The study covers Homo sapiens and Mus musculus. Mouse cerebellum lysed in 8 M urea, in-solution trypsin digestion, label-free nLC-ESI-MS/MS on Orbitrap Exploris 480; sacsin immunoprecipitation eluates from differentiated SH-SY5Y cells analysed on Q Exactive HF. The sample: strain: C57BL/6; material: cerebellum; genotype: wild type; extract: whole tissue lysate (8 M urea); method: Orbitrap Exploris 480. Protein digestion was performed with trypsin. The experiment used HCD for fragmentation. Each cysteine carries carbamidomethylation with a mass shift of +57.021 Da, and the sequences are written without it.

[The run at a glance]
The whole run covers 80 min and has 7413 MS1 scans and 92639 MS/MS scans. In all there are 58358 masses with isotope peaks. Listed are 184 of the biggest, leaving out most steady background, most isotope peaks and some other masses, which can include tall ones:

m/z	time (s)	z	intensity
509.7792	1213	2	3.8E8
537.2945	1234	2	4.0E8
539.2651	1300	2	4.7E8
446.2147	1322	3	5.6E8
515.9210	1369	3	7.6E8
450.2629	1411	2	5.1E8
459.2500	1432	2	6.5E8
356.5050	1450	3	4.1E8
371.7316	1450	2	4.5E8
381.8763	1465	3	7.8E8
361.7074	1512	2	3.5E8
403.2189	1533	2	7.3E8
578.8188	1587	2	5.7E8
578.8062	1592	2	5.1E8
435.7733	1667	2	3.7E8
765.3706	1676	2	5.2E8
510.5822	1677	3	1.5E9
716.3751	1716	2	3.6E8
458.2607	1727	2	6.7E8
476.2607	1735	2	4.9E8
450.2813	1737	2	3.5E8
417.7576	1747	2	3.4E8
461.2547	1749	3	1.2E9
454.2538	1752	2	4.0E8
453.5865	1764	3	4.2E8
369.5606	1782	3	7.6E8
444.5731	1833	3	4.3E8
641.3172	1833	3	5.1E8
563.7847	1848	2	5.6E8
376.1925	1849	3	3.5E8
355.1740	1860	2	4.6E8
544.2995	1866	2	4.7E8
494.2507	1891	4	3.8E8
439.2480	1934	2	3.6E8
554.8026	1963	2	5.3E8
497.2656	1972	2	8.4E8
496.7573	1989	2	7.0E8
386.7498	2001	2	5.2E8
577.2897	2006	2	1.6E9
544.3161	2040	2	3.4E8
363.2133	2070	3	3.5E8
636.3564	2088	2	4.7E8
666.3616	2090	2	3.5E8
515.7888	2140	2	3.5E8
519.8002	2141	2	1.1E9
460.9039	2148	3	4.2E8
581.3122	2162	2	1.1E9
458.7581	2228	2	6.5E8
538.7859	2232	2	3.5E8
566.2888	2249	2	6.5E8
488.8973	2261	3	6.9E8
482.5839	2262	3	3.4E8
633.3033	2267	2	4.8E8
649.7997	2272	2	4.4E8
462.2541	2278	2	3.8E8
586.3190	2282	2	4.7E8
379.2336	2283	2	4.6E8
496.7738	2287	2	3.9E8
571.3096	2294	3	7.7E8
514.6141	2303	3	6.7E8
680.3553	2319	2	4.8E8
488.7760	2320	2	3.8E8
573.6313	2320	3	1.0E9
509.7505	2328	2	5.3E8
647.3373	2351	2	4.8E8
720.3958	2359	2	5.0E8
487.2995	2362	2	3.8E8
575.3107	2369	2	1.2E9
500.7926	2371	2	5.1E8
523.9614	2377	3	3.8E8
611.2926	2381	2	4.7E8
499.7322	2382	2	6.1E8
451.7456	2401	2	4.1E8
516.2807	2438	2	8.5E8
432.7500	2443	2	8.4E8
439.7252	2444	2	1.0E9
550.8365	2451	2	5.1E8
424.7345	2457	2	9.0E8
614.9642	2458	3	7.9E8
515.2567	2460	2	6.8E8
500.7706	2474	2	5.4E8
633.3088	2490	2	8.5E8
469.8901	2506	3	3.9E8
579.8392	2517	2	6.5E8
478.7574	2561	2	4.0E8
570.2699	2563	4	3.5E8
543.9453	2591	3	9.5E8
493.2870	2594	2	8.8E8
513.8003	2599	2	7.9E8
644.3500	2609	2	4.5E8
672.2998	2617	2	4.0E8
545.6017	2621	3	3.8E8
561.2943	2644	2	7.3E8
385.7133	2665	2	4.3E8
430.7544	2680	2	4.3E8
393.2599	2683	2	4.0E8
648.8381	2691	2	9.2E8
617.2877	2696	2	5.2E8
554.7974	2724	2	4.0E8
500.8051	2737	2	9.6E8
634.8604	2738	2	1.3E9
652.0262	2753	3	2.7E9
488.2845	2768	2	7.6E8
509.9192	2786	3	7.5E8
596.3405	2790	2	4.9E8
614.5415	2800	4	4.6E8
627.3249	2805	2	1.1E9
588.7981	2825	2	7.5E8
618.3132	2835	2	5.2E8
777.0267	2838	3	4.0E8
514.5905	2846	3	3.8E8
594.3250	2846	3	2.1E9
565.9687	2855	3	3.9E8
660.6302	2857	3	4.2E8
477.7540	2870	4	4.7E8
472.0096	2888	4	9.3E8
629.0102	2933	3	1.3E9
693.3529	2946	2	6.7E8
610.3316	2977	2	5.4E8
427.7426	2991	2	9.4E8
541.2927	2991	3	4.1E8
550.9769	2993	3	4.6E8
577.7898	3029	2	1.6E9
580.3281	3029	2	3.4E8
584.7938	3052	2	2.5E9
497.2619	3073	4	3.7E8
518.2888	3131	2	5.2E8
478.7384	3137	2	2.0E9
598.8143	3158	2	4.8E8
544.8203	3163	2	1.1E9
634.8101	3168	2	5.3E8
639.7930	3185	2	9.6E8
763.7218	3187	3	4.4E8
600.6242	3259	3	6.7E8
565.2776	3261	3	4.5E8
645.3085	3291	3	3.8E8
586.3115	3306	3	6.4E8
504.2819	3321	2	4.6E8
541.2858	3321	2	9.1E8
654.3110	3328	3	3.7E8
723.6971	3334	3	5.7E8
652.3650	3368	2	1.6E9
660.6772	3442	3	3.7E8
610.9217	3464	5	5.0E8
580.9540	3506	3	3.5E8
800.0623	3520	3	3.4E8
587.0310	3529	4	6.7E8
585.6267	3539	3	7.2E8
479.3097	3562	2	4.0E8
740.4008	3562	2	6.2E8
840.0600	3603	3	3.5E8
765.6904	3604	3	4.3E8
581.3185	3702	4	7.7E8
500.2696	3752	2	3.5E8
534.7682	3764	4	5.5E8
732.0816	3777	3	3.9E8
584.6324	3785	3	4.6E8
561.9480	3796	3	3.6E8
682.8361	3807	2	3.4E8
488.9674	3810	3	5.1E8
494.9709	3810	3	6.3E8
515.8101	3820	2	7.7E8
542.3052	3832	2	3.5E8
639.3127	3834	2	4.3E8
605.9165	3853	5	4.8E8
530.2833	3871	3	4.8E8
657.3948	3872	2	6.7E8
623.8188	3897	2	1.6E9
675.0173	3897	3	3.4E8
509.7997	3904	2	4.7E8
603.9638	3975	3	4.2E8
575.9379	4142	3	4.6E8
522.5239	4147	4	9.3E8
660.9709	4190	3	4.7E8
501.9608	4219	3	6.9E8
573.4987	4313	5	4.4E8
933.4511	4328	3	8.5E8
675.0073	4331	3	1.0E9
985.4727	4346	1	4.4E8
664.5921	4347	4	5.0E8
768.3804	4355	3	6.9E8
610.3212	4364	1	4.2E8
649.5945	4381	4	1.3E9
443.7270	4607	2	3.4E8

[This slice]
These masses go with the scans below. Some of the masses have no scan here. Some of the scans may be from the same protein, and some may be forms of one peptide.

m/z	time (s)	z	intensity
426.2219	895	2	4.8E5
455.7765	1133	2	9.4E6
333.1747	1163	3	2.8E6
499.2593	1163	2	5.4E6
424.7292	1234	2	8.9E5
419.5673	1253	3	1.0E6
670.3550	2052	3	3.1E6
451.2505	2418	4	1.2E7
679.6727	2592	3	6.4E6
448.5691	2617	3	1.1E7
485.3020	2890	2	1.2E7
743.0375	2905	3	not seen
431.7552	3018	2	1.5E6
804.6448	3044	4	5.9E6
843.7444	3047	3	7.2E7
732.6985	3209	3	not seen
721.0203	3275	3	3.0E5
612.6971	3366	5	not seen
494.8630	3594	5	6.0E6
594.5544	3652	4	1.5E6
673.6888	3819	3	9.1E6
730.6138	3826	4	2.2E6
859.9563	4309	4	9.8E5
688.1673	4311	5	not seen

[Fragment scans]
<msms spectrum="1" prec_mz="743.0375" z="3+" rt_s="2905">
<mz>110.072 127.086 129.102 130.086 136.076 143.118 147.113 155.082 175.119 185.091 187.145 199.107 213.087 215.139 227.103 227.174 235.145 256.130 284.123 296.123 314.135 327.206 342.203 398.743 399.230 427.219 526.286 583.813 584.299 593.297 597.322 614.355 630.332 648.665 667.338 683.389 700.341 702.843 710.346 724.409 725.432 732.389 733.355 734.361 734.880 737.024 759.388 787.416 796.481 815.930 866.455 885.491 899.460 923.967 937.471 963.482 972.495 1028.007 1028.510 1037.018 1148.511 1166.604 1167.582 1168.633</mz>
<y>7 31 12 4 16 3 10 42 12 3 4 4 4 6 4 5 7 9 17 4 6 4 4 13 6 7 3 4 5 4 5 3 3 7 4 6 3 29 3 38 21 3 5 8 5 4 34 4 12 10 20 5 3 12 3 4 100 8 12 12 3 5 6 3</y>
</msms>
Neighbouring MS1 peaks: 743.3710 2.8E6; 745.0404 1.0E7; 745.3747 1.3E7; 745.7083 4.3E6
Best hit: GPEPDTIIGYSGEDLPSAPRR
Match confidence: confident, 99%
Protein: Neurofascin (Nfasc, Q810U3)
Ion assignments:
972.50,y18++
155.08,b2+
759.39,y14++
127.09,a2+
702.84,y13++
866.46,y16++
284.12,b3+
136.08,imm(Y)
398.74,y7++
796.48,y7+
1037.02,y19++
1028.51,y19-NH3++
923.97,y17++
175.12,y1+
815.93,y15++
256.13,a3+
1028.01,y19-H2O++
648.67,y18+++
427.22,int(PDTI)
215.14,int(TI)
1167.58,y11-NH3+
683.39,y6+
314.14,int(PDT)
597.32,int(PDTIIG)
227.17,int(II)
963.48,y18-H2O++
187.15,int(TI-CO)
213.09,int(PD)
296.12,int(PDT-H2O)
227.10,int(PE)
199.11,int(PE-CO)
342.20,y6++
185.09,int(PS)

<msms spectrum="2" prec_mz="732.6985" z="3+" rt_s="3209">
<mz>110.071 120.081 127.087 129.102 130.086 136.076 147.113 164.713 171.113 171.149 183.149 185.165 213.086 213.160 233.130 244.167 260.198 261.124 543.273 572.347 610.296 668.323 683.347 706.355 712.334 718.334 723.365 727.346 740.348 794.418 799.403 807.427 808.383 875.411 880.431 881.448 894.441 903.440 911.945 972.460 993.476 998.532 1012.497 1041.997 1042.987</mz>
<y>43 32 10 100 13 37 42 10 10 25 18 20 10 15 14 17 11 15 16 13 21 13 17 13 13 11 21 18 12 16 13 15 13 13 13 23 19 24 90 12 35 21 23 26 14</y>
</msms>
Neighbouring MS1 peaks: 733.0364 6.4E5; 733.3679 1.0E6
Best hit: IPYPGRTNADVMSALSQGYR
Match confidence: fairly confident, 90%
Protein: Tyrosine-protein kinase Lyn (Lyn, P25911)
Ion assignments:
911.95,y17++
136.08,imm(Y)
993.48,y18++
1042.00,y19++
903.44,y17-NH3++
1012.50,y9+
881.45,y8+
610.30,y5+
723.37,y6+
183.15,a2+
794.42,y7+
543.27,b10++
706.36,y6-NH3+

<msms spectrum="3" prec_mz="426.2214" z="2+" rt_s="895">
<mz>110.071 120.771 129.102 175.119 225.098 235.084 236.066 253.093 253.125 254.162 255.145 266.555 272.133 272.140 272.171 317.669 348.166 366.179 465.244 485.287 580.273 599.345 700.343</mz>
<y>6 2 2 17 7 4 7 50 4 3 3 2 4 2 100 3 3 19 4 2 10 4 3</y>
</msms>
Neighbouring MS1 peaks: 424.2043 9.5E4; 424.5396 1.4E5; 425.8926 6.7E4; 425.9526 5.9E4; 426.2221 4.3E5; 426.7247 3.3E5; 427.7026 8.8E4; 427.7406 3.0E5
Best hit: DHIVDPR
Match confidence: confident, 99%
Protein: Neurofascin (Nfasc, Q810U3)
Ion assignments:
272.17,y2+
253.09,b2+
366.18,b3+
175.12,y1+
580.27,b5+
225.10,a2+
110.07,imm(H)
465.24,b4+
599.35,y5+
235.08,b2-H2O+
255.15,y2-NH3+
254.16,y2-H2O+
348.17,b3-H2O+

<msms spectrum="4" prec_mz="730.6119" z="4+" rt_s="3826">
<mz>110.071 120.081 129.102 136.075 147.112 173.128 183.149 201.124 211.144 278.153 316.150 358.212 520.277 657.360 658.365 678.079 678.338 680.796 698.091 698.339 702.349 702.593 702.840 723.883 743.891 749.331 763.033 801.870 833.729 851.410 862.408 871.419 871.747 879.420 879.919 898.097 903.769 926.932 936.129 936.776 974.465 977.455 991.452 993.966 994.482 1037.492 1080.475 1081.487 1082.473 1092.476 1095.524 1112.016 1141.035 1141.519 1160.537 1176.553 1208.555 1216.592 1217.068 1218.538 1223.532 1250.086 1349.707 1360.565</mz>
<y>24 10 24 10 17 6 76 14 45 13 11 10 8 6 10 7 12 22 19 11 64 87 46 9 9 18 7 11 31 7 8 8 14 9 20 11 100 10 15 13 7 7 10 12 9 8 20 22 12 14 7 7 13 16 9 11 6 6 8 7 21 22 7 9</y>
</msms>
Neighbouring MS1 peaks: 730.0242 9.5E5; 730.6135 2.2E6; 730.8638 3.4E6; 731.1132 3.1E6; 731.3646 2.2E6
Best hit: LPPIFAGNKEELIHHMDEVNDELMK
Match confidence: confident, 99%
Protein: Epidermal growth factor receptor kinase substrate 8-like protein 2 (Eps8l2, Q99K30)
Ion assignments:
903.77,y23+++
702.59,y24++++ M+1
183.15,a2+
702.35,y24++++
702.84,y24++++ M+2
211.14,b2+
833.73,y21+++
110.07,imm(H)
129.10,y1-H2O+
680.80,y11++
1250.09,y21++
1223.53,y10+
749.33,y12++
147.11,y1+
936.13,y24+++
1092.48,y9+
871.75,y22+++ M+1
278.15,y2+
1141.04,y19++
1176.55,y20++
926.93,y15++
991.45,y16++
358.21,int(PIF)
120.08,imm(F)
520.28,y4+
871.42,y22+++
862.41,y14++
977.46,y8+
678.08,y23++++

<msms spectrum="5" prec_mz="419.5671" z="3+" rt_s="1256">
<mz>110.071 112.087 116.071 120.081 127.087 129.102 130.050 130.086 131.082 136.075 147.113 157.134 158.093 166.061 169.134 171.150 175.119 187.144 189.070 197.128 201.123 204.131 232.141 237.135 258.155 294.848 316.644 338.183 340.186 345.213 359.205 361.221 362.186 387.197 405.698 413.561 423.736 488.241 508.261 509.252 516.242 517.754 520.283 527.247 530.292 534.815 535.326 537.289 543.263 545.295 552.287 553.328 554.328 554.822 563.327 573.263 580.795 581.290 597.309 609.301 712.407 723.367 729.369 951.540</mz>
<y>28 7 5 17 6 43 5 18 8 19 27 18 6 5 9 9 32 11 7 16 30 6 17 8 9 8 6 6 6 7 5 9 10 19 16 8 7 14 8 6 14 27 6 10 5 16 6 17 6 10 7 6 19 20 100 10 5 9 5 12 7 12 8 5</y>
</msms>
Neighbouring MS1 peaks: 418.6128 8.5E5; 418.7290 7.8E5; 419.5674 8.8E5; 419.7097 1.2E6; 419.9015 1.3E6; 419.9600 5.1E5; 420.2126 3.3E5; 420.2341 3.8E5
Best hit: MGSIRHTISVR
Match confidence: fairly confident, 95%
Protein: Neurofascin (Nfasc, Q810U3)
Ion assignments:
563.33,y10++
175.12,y1+
110.07,imm(H)
554.82,y10-NH3++
554.33,y10-H2O++
534.82,y9++
545.30,b5+
361.22,y3+
413.56,parent-H2O+++
112.09,imm(R-NH3)
712.41,y6+
189.07,b2+
158.09,y1-NH3+

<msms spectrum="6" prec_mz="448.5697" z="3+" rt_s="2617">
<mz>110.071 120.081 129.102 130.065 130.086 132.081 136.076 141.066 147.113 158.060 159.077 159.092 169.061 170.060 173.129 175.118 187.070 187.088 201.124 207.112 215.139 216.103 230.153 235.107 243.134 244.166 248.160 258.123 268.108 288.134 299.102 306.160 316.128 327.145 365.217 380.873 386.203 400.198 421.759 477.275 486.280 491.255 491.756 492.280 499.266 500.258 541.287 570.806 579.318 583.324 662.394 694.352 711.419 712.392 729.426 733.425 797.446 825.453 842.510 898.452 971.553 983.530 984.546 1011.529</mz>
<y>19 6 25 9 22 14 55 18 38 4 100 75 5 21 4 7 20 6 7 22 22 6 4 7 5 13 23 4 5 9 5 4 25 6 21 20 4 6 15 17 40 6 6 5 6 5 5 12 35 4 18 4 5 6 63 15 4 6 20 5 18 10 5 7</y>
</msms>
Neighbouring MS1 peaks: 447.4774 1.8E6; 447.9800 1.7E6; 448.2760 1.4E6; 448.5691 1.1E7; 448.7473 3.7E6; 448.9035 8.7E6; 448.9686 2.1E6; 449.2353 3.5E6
Best hit: DAWEIPRESIK
Match confidence: leaning, 80%
Also possible: DAWEIPRESLK - doubtful, 15%
Mass alone cannot separate the I and L versions.
Protein: Tyrosine-protein kinase Lyn (Lyn, P25911) (or a close relative)
Ion assignments for the first candidate:
159.08,a2+
159.09,imm(W)
729.43,y6+
486.28,y8++
147.11,y1+
579.32,y9++
316.13,int(WE)
129.10,y1-H2O+
130.09,y1-NH3+
215.14,int(EI-CO)
365.22,y6++
187.07,b2+
842.51,y7+
971.55,y8+
477.28,y8-H2O++
421.76,y7++
570.81,y9-NH3++
288.13,int(WE-CO)
201.12,int(SI)
712.39,y6-NH3+
711.42,y6-H2O+
243.13,int(EI)
169.06,b2-H2O+
173.13,int(SI-CO)
258.12,int(AW)
583.32,int(PRESI)

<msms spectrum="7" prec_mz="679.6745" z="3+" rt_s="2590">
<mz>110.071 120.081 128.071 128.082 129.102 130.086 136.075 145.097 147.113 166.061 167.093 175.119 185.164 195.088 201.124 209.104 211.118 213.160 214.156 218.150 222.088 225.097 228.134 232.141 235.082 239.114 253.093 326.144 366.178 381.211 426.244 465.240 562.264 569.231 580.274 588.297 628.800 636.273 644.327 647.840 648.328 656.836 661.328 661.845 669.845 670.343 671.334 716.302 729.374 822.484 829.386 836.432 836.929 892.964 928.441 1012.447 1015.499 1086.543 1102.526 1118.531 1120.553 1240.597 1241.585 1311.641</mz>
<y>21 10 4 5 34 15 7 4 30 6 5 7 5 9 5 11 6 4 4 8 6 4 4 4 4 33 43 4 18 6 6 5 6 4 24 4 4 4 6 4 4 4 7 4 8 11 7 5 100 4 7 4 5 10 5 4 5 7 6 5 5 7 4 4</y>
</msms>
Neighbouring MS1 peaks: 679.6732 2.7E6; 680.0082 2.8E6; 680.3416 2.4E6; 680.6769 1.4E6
Compared with scan 3, this peptide measures about 1185.57 Da heavier. The peaks in common include that scan's b2+, b3+, b4+ and b5+.
Best hit: DHIVDPRDNILIECEAK
Match confidence: confident, 99%
Protein: Neurofascin (Nfasc, Q810U3)
Ion assignments:
729.37,y12++
253.09,b2+
129.10,y1-H2O+
147.11,y1+
580.27,b5+
110.07,imm(H)
366.18,b3+
130.09,y1-NH3+
892.96,y15++
218.15,y2+
562.26,b5-H2O+
465.24,b4+
201.12,y2-NH3+
836.93,y14++ M+1
185.16,int(IV-CO)
836.43,y14++
225.10,a2+
228.13,int(NI)
588.30,b10++
235.08,b2-H2O+
636.27,y5+
213.16,int(IV)

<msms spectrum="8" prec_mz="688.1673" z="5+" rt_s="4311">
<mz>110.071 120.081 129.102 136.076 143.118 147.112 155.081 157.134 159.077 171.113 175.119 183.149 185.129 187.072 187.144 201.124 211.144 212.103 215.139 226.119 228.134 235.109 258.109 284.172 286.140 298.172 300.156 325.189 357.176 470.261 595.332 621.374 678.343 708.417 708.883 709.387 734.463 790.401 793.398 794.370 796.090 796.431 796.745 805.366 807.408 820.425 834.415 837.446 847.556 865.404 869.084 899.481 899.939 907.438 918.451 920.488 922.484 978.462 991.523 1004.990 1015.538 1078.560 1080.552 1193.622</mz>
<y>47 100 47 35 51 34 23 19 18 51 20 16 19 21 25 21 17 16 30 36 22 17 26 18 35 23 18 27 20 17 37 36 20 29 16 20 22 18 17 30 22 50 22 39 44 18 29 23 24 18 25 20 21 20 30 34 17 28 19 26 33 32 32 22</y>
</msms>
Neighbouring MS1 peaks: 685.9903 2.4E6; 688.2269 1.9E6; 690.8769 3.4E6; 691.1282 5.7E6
Best hit: VRQPNLETINLEWDHPEHPNGILIGYILR
Match confidence: fairly confident, 90%
Protein: Neurofascin (Nfasc, Q810U3)
Ion assignments:
120.08,b2-NH3++
796.43,y20+++ M+1
110.07,imm(H)
807.41,b20+++
595.33,b5+
621.37,y5+
136.08,imm(Y)
920.49,b8-H2O+
1015.54,y17++
708.42,b6+
325.19,int(PNL)
847.56,y7+
837.45,b7+
298.17,b5++
734.46,y6+
1193.62,y20++
796.09,y20+++
357.18,int(NLE)
175.12,y1+
820.43,b7-NH3+
922.48,y16++
470.26,int(INLE)

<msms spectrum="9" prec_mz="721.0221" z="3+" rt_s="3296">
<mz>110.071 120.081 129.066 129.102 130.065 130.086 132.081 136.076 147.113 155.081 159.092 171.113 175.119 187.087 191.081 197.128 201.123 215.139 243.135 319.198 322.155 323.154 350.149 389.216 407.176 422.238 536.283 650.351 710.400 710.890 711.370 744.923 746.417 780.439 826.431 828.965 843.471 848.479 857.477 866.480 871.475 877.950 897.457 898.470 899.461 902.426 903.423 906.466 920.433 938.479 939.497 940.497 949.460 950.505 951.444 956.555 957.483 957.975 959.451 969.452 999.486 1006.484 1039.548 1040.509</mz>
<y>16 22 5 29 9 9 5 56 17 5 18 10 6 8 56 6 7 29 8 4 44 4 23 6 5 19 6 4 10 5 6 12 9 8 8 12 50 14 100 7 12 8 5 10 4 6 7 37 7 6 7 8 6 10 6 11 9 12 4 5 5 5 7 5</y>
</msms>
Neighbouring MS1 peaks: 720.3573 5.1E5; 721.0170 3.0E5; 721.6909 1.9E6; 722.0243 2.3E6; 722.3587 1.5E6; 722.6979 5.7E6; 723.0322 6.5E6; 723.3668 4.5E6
Best hit: YWGPAS(ph)PTHKLPPIFAGNK
Match confidence: fairly confident, 90%
Protein: Epidermal growth factor receptor kinase substrate 8-like protein 2 (Eps8l2, Q99K30)
Ion assignments:
857.48,y17-H3PO4++
136.08,imm(Y)
843.47,y8+
322.16,a2+
906.47,y17++
129.10,y1-H2O+
350.15,b2+
120.08,imm(F)
422.24,y8++
159.09,imm(W)
147.11,y1+
110.07,imm(H)
744.92,y14-H3PO4++
828.97,y16-H3PO4++
956.56,y9+
950.51,y18-H3PO4++
710.40,y13++
130.09,y1-NH3+
746.42,y7+
877.95,y16++
826.43,y8-NH3+
780.44,y15-H3PO4++
389.22,y4+
536.28,y5+
999.49,y18++
129.07,int(AG)
407.18,b3+
897.46,y17-H2O++
155.08,int(GP)

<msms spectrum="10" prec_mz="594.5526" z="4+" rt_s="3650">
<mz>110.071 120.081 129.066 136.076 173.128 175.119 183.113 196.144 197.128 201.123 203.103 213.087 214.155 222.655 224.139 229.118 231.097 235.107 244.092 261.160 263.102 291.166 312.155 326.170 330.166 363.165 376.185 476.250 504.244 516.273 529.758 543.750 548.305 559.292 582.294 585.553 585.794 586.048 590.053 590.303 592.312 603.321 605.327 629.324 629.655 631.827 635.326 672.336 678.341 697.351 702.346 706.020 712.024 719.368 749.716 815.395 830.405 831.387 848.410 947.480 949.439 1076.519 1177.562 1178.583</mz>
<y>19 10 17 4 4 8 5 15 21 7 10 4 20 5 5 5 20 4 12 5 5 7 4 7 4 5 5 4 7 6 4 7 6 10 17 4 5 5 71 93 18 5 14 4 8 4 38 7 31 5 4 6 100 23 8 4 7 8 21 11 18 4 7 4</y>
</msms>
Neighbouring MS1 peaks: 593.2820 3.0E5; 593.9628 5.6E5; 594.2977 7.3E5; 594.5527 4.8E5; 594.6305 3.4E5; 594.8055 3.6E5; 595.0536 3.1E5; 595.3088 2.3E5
Best hit: QITEEVERQVSTAMAEEIRR
Match confidence: confident, 99%
Protein: Mitofusin-2 (Mfn2, Q80U63)
Ion assignments:
712.02,y18+++
590.30,parent-NH3++++
590.05,parent-H2O++++
635.33,y16+++
678.34,y17+++
214.16,a2+
231.10,int(TE)
592.31,y15+++
582.29,y10++
203.10,int(TE-CO)
559.29,y14+++
175.12,y1+
749.72,y19+++
326.17,b3-NH3+
201.12,int(EV-CO)
516.27,y13+++
222.66,y3++
224.14,b2-H2O+
229.12,int(EV)
631.83,y11++
213.09,int(TE-H2O)
Probably co-isolated: GADFLVTEVENGGSLGSK (3+, m/z 593.96): b2+ 129.07, b3+ 244.09, y3+ 291.17, b5+ 504.24, y6+ 548.31, y7+ 605.33, y8+ 719.37, y9+ 848.41, y10+ 947.48, y11+ 1076.52, y12+ 1177.56

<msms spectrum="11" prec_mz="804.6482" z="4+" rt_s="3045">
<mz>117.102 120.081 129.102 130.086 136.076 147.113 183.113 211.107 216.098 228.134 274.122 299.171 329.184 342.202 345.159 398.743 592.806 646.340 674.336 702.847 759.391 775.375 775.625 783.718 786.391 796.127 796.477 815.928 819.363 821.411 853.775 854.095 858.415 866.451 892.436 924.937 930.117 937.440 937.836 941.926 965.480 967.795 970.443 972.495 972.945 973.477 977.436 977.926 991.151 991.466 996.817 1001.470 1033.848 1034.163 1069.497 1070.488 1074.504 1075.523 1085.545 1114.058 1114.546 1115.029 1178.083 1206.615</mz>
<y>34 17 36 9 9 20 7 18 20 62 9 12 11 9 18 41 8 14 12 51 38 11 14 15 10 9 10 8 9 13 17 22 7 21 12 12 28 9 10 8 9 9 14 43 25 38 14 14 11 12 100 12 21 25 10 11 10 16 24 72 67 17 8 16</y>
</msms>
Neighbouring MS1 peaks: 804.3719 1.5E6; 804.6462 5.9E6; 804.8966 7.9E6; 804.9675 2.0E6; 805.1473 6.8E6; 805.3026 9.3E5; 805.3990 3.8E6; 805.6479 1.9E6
Relative to scan 1, this peptide measures about 988.47 Da heavier. Shared peaks include scan 1's y6++, y7+, y7++, y13++, y14++, y15++, y16++ and y18++.
Best hit: VQAENDFGKGPEPDTIIGYSGEDLPSAPRR
Match confidence: confident, 99%
Protein: Neurofascin (Nfasc, Q810U3)
Ion assignments:
996.82,y28+++
1114.06,y21++
228.13,b2+
702.85,y13++
972.50,y18++
398.74,y7++
759.39,y14++
930.12,y26+++
1085.55,y20++
866.45,y16++
211.11,b2-NH3+
853.78,y24+++
120.08,imm(F)
1206.62,y23++
299.17,b3+
674.34,y12++
796.48,y7+
342.20,y6++
136.08,imm(Y)
815.93,y15++
592.81,y11++

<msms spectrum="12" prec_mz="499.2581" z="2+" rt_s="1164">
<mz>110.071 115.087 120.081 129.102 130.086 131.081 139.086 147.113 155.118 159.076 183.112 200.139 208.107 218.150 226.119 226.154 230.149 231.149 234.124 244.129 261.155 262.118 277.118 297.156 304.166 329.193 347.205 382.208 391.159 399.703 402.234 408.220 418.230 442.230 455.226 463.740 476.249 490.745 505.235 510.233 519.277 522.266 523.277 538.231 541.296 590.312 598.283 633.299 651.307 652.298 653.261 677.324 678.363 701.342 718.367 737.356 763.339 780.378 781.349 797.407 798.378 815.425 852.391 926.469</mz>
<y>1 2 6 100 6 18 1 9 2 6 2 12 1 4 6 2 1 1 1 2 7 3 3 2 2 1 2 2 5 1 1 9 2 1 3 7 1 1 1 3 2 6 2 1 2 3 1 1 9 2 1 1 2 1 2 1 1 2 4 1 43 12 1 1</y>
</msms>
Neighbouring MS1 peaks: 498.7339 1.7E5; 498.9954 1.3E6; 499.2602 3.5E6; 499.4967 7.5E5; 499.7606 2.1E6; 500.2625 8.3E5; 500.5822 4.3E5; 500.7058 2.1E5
Best hit: AKFENFNK
Match confidence: confident, 99%
Protein: Neurofascin (Nfasc, Q810U3)
Ion assignments:
129.10,y1-H2O+
798.38,y6+
200.14,b2+
147.11,y1+
408.22,y3+
651.31,y5+
463.74,y7++
261.16,y2+
522.27,y4+
130.09,y1-NH3+
120.08,imm(F)
391.16,int(FEN)
781.35,y6-NH3+
455.23,y7-NH3++
183.11,b2-NH3+
347.21,b3+
244.13,y2-NH3+
538.23,int(FENF)
926.47,y7+
505.24,y4-NH3+
633.30,y5-H2O+
490.75,parent-NH3++
476.25,b4+
737.36,b6+
329.19,b3-H2O+

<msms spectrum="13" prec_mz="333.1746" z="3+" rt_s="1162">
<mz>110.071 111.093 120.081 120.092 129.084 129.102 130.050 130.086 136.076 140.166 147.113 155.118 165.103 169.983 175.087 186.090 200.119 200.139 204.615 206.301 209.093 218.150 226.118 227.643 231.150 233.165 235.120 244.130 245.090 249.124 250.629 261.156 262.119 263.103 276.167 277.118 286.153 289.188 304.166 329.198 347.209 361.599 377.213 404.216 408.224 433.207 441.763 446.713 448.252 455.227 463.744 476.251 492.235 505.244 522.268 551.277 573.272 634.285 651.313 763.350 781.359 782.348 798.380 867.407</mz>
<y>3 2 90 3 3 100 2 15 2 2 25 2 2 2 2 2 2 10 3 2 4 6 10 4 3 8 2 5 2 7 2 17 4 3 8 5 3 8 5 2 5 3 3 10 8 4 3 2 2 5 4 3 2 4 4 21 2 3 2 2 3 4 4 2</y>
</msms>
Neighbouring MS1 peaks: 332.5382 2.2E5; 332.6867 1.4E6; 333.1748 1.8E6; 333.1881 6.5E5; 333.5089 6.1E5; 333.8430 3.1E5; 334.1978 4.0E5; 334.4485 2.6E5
The same neutral mass as scan 12, in a different charge state and at about the same time. Recurring here: scan 12's b4+, y1+, y2+, y3+, y4+, y5+, y6+ and y7++.
Best hit: AKFENFNK
Match confidence: confident, 99%
Protein: Neurofascin (Nfasc, Q810U3)
Ion assignments:
129.10,y1-H2O+
120.08,imm(F)
147.11,y1+
261.16,y2+
130.09,y1-NH3+
200.14,b2+
408.22,y3+
249.12,int(FE-CO)
244.13,y2-NH3+
277.12,int(FE)
455.23,y7-NH3++
347.21,b3+
798.38,y6+
262.12,int(NF)
505.24,y4-NH3+
463.74,y7++
522.27,y4+
634.29,y5-NH3+
781.36,y6-NH3+
476.25,b4+
204.62,y3++
651.31,y5+
573.27,b5-NH3+
165.10,b3-H2O++
329.20,b3-H2O+

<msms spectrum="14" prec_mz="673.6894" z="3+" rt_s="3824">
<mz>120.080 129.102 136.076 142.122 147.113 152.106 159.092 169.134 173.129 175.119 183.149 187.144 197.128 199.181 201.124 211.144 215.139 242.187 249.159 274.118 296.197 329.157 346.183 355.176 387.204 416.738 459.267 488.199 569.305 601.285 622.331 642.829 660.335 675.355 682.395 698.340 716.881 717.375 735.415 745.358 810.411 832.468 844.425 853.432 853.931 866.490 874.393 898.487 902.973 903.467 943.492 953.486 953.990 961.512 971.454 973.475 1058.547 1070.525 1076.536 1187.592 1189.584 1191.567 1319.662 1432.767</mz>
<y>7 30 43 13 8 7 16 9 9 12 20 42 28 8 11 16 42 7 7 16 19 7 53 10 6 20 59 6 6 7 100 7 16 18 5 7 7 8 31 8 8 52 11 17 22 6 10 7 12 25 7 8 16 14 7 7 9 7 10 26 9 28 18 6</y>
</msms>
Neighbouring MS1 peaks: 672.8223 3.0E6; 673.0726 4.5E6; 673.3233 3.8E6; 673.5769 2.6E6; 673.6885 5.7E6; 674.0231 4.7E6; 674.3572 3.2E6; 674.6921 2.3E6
Best hit: LTVSWLKDDEPLYIGNR
Match confidence: confident, 99%
Protein: Neurofascin (Nfasc, Q810U3)
Ion assignments:
622.33,y5+
459.27,y4+
346.18,y3+
832.47,y7+
136.08,imm(Y)
215.14,b2+
187.14,a2+
735.42,y6+
1191.57,y10+
197.13,b2-H2O+
1187.59,b10+
903.47,y15++ M+1
853.93,y14++ M+1
416.74,y7++
183.15,int(PL-CO)
296.20,b3-H2O+
1319.66,y11+
853.43,y14++
274.12,int(SW)
660.34,y11++
953.99,y16++ M+1
211.14,int(PL)
159.09,imm(W)
961.51,y8+
902.97,y15++
175.12,y1+
844.43,y14-H2O++
201.12,int(TV)
1076.54,y9+
1058.55,b9+
173.13,int(TV-CO)
953.49,y16++
943.49,y8-H2O+
716.88,y12++
642.83,b11++
242.19,int(LK)
329.16,y3-NH3+
569.31,b5-H2O+
488.20,int(KDDE)
387.20,int(SWL)
682.40,b6-H2O+

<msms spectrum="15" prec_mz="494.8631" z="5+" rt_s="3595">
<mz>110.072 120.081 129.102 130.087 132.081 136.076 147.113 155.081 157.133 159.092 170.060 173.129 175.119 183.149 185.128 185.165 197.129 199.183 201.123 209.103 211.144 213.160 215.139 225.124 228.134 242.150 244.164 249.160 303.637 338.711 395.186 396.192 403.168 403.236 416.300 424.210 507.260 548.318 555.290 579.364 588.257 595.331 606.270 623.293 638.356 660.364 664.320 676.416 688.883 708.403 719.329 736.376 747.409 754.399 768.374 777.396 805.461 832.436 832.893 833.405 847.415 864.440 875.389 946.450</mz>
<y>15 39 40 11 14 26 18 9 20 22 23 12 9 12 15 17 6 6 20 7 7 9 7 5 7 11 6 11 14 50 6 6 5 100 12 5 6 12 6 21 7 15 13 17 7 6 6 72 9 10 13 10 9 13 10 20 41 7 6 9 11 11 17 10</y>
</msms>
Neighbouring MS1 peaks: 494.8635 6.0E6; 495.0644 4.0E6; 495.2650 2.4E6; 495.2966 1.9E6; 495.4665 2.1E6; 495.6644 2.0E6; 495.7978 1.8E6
Best hit: WAHLDIAGVMTNKDEIPYLRK
Match confidence: confident, 99%
Protein: Cytosol aminopeptidase (Lap3, Q9CPY7)
Ion assignments:
676.42,y5+
338.71,y5++
129.10,y1-H2O+
136.08,imm(Y)
159.09,imm(W)
579.36,y4+
147.11,y1+
623.29,b5+
110.07,imm(H)
754.40,y12++
416.30,y3+
130.09,y1-NH3+
864.44,b8+
242.15,int(IAG)
768.37,b14-NH3++
736.38,b6+
688.88,y11++
638.36,y10++
832.44,y14++
228.13,int(AGV)
555.29,y14+++
832.89,b15-NH3++
395.19,b3+

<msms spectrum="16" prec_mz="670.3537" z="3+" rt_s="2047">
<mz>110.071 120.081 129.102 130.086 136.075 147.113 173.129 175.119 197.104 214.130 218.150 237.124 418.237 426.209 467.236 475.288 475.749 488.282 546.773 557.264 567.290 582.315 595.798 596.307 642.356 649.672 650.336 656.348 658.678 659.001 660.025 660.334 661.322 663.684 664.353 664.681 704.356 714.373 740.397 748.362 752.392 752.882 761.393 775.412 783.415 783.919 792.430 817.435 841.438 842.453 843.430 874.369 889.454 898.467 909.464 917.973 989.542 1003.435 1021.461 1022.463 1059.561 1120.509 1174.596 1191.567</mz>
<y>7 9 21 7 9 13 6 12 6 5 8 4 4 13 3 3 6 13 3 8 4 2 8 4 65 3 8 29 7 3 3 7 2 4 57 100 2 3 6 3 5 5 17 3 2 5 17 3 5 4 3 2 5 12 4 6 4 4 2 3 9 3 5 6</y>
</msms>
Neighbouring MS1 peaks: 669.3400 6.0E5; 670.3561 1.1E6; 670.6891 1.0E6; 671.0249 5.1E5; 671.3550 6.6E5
Best hit: GRPDRPRDLELTDLAER
Match confidence: confident, 99%
Protein: Neurofascin (Nfasc, Q810U3)
Ion assignments:
664.68,parent-NH3+++
664.35,parent-H2O+++
792.43,y13++
761.39,b13++
488.28,y4+
426.21,b4+
175.12,y1+
898.47,y15++
1059.56,y9+
197.10,b2-NH3+
475.75,b8++
917.97,b16++
1174.60,y10+
214.13,b2+
752.39,b13-H2O++
783.92,y13-NH3++
752.88,b13-NH3++
909.46,b16-NH3++
418.24,b7++
714.37,y12++
467.24,b8-NH3++
817.44,y7+
704.36,y6+
582.32,b5+
783.42,y13-H2O++

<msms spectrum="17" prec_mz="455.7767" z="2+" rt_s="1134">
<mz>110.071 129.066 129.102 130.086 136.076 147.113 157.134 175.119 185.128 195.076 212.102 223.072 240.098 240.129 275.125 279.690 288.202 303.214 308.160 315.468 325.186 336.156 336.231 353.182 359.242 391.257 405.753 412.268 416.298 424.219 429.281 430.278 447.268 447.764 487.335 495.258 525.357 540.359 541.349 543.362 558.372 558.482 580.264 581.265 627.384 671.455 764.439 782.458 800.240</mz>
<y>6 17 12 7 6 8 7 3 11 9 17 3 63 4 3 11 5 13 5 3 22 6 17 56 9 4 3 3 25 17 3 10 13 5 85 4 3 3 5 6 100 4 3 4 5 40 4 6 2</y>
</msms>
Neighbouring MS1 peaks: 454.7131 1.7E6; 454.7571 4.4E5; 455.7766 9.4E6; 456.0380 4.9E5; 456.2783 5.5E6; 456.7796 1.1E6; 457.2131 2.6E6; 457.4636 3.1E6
Best hit: (pyro)-QQIAALRK
Match confidence: leaning, 75%
Ion assignments:
558.37,y5+
487.34,y4+
240.10,b2+
353.18,b3+
671.46,y6+
416.30,y3+
325.19,a3+
336.23,y6++
212.10,a2+
424.22,b4+
303.21,y2+
447.27,parent-NH3++
129.10,y1-H2O+
279.69,y5++
185.13,int(IA)
147.11,y1+
130.09,y1-NH3+
157.13,int(IA-CO)
336.16,b3-NH3+
541.35,y5-NH3+
495.26,b5+
764.44,b7+
412.27,int(AALR)
223.07,b2-NH3+

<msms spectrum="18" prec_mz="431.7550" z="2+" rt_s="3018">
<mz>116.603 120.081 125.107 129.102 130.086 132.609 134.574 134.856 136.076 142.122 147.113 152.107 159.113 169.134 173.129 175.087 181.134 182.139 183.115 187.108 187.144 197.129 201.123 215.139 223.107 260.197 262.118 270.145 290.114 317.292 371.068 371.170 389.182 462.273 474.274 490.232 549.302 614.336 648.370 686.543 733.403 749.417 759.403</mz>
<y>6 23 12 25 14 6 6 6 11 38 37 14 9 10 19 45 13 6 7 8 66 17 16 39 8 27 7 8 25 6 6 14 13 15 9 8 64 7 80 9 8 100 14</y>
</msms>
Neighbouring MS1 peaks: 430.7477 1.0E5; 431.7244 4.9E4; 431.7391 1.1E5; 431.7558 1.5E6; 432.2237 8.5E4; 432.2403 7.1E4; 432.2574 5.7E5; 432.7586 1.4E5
Best hit: LTVSW(ox)LK
Match confidence: fairly confident, 90%
Protein: Neurofascin (Nfasc, Q810U3) (or a close relative)
Ion assignments:
749.42,y6+
648.37,y5+
187.14,a2+
549.30,y4+
215.14,b2+
147.11,y1+
260.20,y2+
129.10,y1-H2O+
290.11,int(SW(ox))
173.13,int(TV-CO)
197.13,b2-H2O+
201.12,int(TV)
462.27,y3+
130.09,y1-NH3+
371.17,int(VSW(ox)-H2O)
389.18,int(VSW(ox))
159.11,int(VS-CO)
187.11,int(VS)
490.23,int(TVSW(ox))
262.12,int(SW(ox)-CO)

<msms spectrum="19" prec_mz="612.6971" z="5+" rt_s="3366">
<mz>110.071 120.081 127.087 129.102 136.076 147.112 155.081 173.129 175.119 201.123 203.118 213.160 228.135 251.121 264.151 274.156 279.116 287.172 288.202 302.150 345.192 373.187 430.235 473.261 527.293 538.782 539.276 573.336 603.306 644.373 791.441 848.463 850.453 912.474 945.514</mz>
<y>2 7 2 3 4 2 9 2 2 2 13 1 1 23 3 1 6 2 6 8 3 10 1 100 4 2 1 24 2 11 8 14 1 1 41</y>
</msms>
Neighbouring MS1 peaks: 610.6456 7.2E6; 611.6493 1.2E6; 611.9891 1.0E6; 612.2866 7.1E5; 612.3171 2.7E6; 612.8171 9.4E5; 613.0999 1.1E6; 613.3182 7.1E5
Best hit: VQAENDFGKGPEPDTIIGYSGEDLPSAPR
Match confidence: tentative, 60%
Protein: Neurofascin (Nfasc, Q810U3), if the peptide is right
Ion assignments:
120.08,imm(F)
136.08,imm(Y)
527.29,y5+
264.15,y5++
175.12,y1+
228.14,b2+

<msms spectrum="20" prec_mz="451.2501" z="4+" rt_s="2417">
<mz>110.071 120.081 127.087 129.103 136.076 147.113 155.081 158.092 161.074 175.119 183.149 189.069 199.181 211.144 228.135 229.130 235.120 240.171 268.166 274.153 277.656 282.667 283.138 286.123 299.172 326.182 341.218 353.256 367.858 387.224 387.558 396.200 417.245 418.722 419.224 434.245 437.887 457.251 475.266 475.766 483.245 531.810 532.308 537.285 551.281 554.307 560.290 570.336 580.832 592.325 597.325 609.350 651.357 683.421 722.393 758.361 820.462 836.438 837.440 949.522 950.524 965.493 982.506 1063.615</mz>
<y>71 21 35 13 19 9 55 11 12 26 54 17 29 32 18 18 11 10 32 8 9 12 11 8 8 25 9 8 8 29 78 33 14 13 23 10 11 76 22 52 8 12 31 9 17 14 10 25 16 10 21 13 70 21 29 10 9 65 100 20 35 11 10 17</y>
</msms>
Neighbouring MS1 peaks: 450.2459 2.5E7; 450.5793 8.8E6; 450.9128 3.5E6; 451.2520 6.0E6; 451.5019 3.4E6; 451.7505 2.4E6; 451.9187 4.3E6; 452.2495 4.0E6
Best hit: QQRPVPEFHLLPGQR
Match confidence: fairly confident, 85%
Protein: Tyrosine-protein kinase Lyn (Lyn, P25911)
Ion assignments:
457.25,y4+
110.07,imm(H)
475.77,y8-NH3++
950.52,y8-NH3+
396.20,b3-NH3+
268.17,int(LPG)
387.22,y13++++
175.12,y1+
570.34,y5+
120.08,imm(F)
683.42,y6+
597.33,y10++
229.13,y4++
551.28,b9-H2O++
609.35,b5+
283.14,int(PGQ)
158.09,y1-NH3+
965.49,b8-NH3+
592.33,b5-NH3+
560.29,b9++
982.51,b8+
483.25,b8-NH3++

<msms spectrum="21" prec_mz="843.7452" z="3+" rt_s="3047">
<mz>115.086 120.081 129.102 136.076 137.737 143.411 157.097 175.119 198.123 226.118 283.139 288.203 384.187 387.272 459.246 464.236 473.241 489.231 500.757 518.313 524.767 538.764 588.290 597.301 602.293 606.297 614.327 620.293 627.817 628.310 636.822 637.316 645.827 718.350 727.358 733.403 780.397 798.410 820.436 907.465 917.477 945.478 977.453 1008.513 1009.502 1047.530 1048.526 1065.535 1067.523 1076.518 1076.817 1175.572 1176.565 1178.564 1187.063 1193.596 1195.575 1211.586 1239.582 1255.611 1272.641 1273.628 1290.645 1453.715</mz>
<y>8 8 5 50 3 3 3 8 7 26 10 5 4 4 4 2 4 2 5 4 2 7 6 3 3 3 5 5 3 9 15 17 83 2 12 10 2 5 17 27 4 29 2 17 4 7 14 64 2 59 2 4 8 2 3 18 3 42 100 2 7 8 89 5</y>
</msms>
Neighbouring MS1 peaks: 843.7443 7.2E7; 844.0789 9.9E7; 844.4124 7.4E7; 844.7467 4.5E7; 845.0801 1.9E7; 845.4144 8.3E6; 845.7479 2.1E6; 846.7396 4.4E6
Best hit: GVAERTPSFMYPQGTSSSQMVLR
Match confidence: confident, 99%
Protein: Neurofascin (Nfasc, Q810U3)
Ion assignments:
1239.58,b11+
1290.65,y12+
645.83,y12++
1065.54,y10+
1076.52,b10+
136.08,imm(Y)
1211.59,a11+
945.48,b9+
907.47,y8+
226.12,int(PQ)
1193.60,y11+
1008.51,y9+
637.32,y12-NH3++
820.44,y7+
636.82,y12-H2O++
1048.53,a10+
727.36,y13++
733.40,y6+
283.14,int(PQG)
120.08,imm(F)
1273.63,y12-NH3+
175.12,y1+
1176.57,y11-NH3+
1272.64,y12-H2O+
198.12,int(PQ-CO)
1047.53,y10-H2O+
538.76,b10++
588.29,y11-H2O++
798.41,b8+
129.10,a2+
620.29,b11++
1453.72,y13+
288.20,y2+
614.33,b6+
473.24,b9++
384.19,int(PQGT)
518.31,y4+
387.27,y3+
597.30,y11++
1187.06,y21++
157.10,b2+
718.35,y13-H2O++
1178.56,y21-NH3++
464.24,b9-H2O++
780.40,b8-H2O+

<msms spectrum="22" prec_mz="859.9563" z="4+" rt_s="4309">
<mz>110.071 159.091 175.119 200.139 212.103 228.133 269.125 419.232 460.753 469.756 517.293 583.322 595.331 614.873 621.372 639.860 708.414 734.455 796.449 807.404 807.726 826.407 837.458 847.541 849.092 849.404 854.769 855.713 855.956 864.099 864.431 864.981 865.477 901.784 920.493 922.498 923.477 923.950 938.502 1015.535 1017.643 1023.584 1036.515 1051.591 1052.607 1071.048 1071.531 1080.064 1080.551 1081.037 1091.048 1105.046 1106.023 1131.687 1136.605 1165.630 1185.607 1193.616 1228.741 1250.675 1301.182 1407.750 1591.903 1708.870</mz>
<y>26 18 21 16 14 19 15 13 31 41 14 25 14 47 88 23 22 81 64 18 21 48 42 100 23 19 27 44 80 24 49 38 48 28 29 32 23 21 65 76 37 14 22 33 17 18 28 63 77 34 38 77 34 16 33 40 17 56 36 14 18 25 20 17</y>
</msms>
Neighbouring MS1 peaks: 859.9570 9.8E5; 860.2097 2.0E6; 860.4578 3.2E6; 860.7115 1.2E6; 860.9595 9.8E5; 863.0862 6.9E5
Same neutral mass as scan 8, at another charge and at about the same time. The peaks in common include scan 8's b20+++, y1+, y5+, y6+, y7+, y16++, y17++ and y20++.
Best hit: VRQPNLETINLEWDHPEHPNGILIGYILR
Match confidence: confident, 99%
Protein: Neurofascin (Nfasc, Q810U3)
Ion assignments:
847.54,y7+
621.37,y5+
734.46,y6+
1105.05,b18++
1015.54,y17++
938.50,b8+
796.45,y14++
1080.06,y18++
1193.62,y20++
864.43,b22+++ M+1
865.48,y15++ M+1
826.41,b21+++
614.87,y11++
855.71,parent-NH3++++
837.46,b7+
469.76,b8++
1165.63,b10+
864.98,y15++
1017.64,y9+
1228.74,y11+
1136.61,y19++
1051.59,b9+
922.50,y16++
460.75,b8-H2O++
920.49,b8-H2O+
901.78,b23+++
1071.53,y18-NH3++
110.07,imm(H)
583.32,b10++
1407.75,b12+
864.10,b22+++
923.48,b15++
639.86,b11++
708.41,b6+
1036.52,b17++
175.12,y1+
1591.90,y14+
228.13,int(NL)
1071.05,y18-H2O++
159.09,imm(W)
807.40,b20+++
1708.87,b14+
200.14,int(NL-CO)
1131.69,y10+
269.13,int(PNG)
595.33,b5+
212.10,int(PN)
517.29,b9-H2O++
419.23,b7++

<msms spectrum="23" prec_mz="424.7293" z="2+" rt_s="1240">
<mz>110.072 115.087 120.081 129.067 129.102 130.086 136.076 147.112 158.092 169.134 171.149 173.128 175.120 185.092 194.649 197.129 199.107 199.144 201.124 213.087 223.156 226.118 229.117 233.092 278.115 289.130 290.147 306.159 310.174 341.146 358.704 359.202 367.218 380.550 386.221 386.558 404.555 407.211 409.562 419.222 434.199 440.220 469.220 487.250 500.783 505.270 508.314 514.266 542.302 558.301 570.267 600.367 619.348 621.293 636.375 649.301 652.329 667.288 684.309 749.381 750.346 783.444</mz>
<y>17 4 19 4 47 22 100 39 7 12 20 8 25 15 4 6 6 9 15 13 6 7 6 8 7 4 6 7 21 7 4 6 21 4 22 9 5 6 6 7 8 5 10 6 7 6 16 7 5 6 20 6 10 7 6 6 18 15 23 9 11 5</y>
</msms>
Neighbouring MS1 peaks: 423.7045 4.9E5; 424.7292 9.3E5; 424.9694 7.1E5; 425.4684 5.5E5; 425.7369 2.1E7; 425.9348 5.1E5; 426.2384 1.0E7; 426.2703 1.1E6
Best hit: DPQVVYK
Match confidence: confident, 98%
Protein: Phosphatidate cytidylyltransferase, mitochondrial (Tamm41, Q3TUH1)
Ion assignments:
136.08,imm(Y)
129.10,y1-H2O+
147.11,y1+
130.09,y1-NH3+
310.17,y2+
367.22,y6++
508.31,y4+
185.09,a2+
213.09,b2+
619.35,y5-NH3+
341.15,b3+
636.38,y5+
440.22,b4+
358.70,y6-NH3++

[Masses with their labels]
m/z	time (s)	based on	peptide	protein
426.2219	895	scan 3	DHIVDPR	Nfasc
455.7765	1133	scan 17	(pyro)-QQIAALRK (uncertain)	-
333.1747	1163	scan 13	AKFENFNK	Nfasc
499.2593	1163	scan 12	AKFENFNK	Nfasc
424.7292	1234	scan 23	DPQVVYK	Tamm41
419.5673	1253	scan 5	MGSIRHTISVR	Nfasc
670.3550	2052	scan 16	GRPDRPRDLELTDLAER	Nfasc
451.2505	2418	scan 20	QQRPVPEFHLLPGQR	Lyn
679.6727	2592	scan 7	DHIVDPRDNILIECEAK	Nfasc
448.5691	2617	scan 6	DAWEIPRESIK (I or L uncertain)	Lyn (or a close relative)
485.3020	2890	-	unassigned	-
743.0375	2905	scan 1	GPEPDTIIGYSGEDLPSAPRR	Nfasc
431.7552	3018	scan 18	LTVSW(ox)LK	Nfasc (or a close relative)
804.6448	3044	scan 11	VQAENDFGKGPEPDTIIGYSGEDLPSAPRR	Nfasc
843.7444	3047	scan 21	GVAERTPSFMYPQGTSSSQMVLR	Nfasc
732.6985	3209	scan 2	IPYPGRTNADVMSALSQGYR	Lyn
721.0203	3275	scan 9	YWGPAS(ph)PTHKLPPIFAGNK	Eps8l2
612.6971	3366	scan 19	VQAENDFGKGPEPDTIIGYSGEDLPSAPR (uncertain)	Nfasc, if the peptide is right
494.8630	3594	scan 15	WAHLDIAGVMTNKDEIPYLRK	Lap3
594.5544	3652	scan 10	QITEEVERQVSTAMAEEIRR	Mfn2
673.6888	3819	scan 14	LTVSWLKDDEPLYIGNR	Nfasc
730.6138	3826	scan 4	LPPIFAGNKEELIHHMDEVNDELMK	Eps8l2
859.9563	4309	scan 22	VRQPNLETINLEWDHPEHPNGILIGYILR	Nfasc
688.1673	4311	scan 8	VRQPNLETINLEWDHPEHPNGILIGYILR	Nfasc

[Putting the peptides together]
- Scans 1, 3, 5, 7, 8, 11, 12, 13, 14, 16, 18, 21 and 22: 11 peptides of Neurofascin (Nfasc, Q810U3). These scans cover residues 50-66, 238-260, 292-299, 322-332, 553-569, 626-642, 801-830 and 833-861 of its 1240 residues. 1 of the peptides could also come from a close relative. Scan 19 may belong here too.
- Scans 2, 6 and 20: 3 peptides of Tyrosine-protein kinase Lyn (Lyn, P25911). These scans cover residues 41-55, 238-248 and 442-461 of its 512 residues. 1 of the peptides could also come from a close relative.
- Scans 4 and 9: 2 peptides of Epidermal growth factor receptor kinase substrate 8-like protein 2 (Eps8l2, Q99K30). These scans cover residues 568-602 of its 729 residues.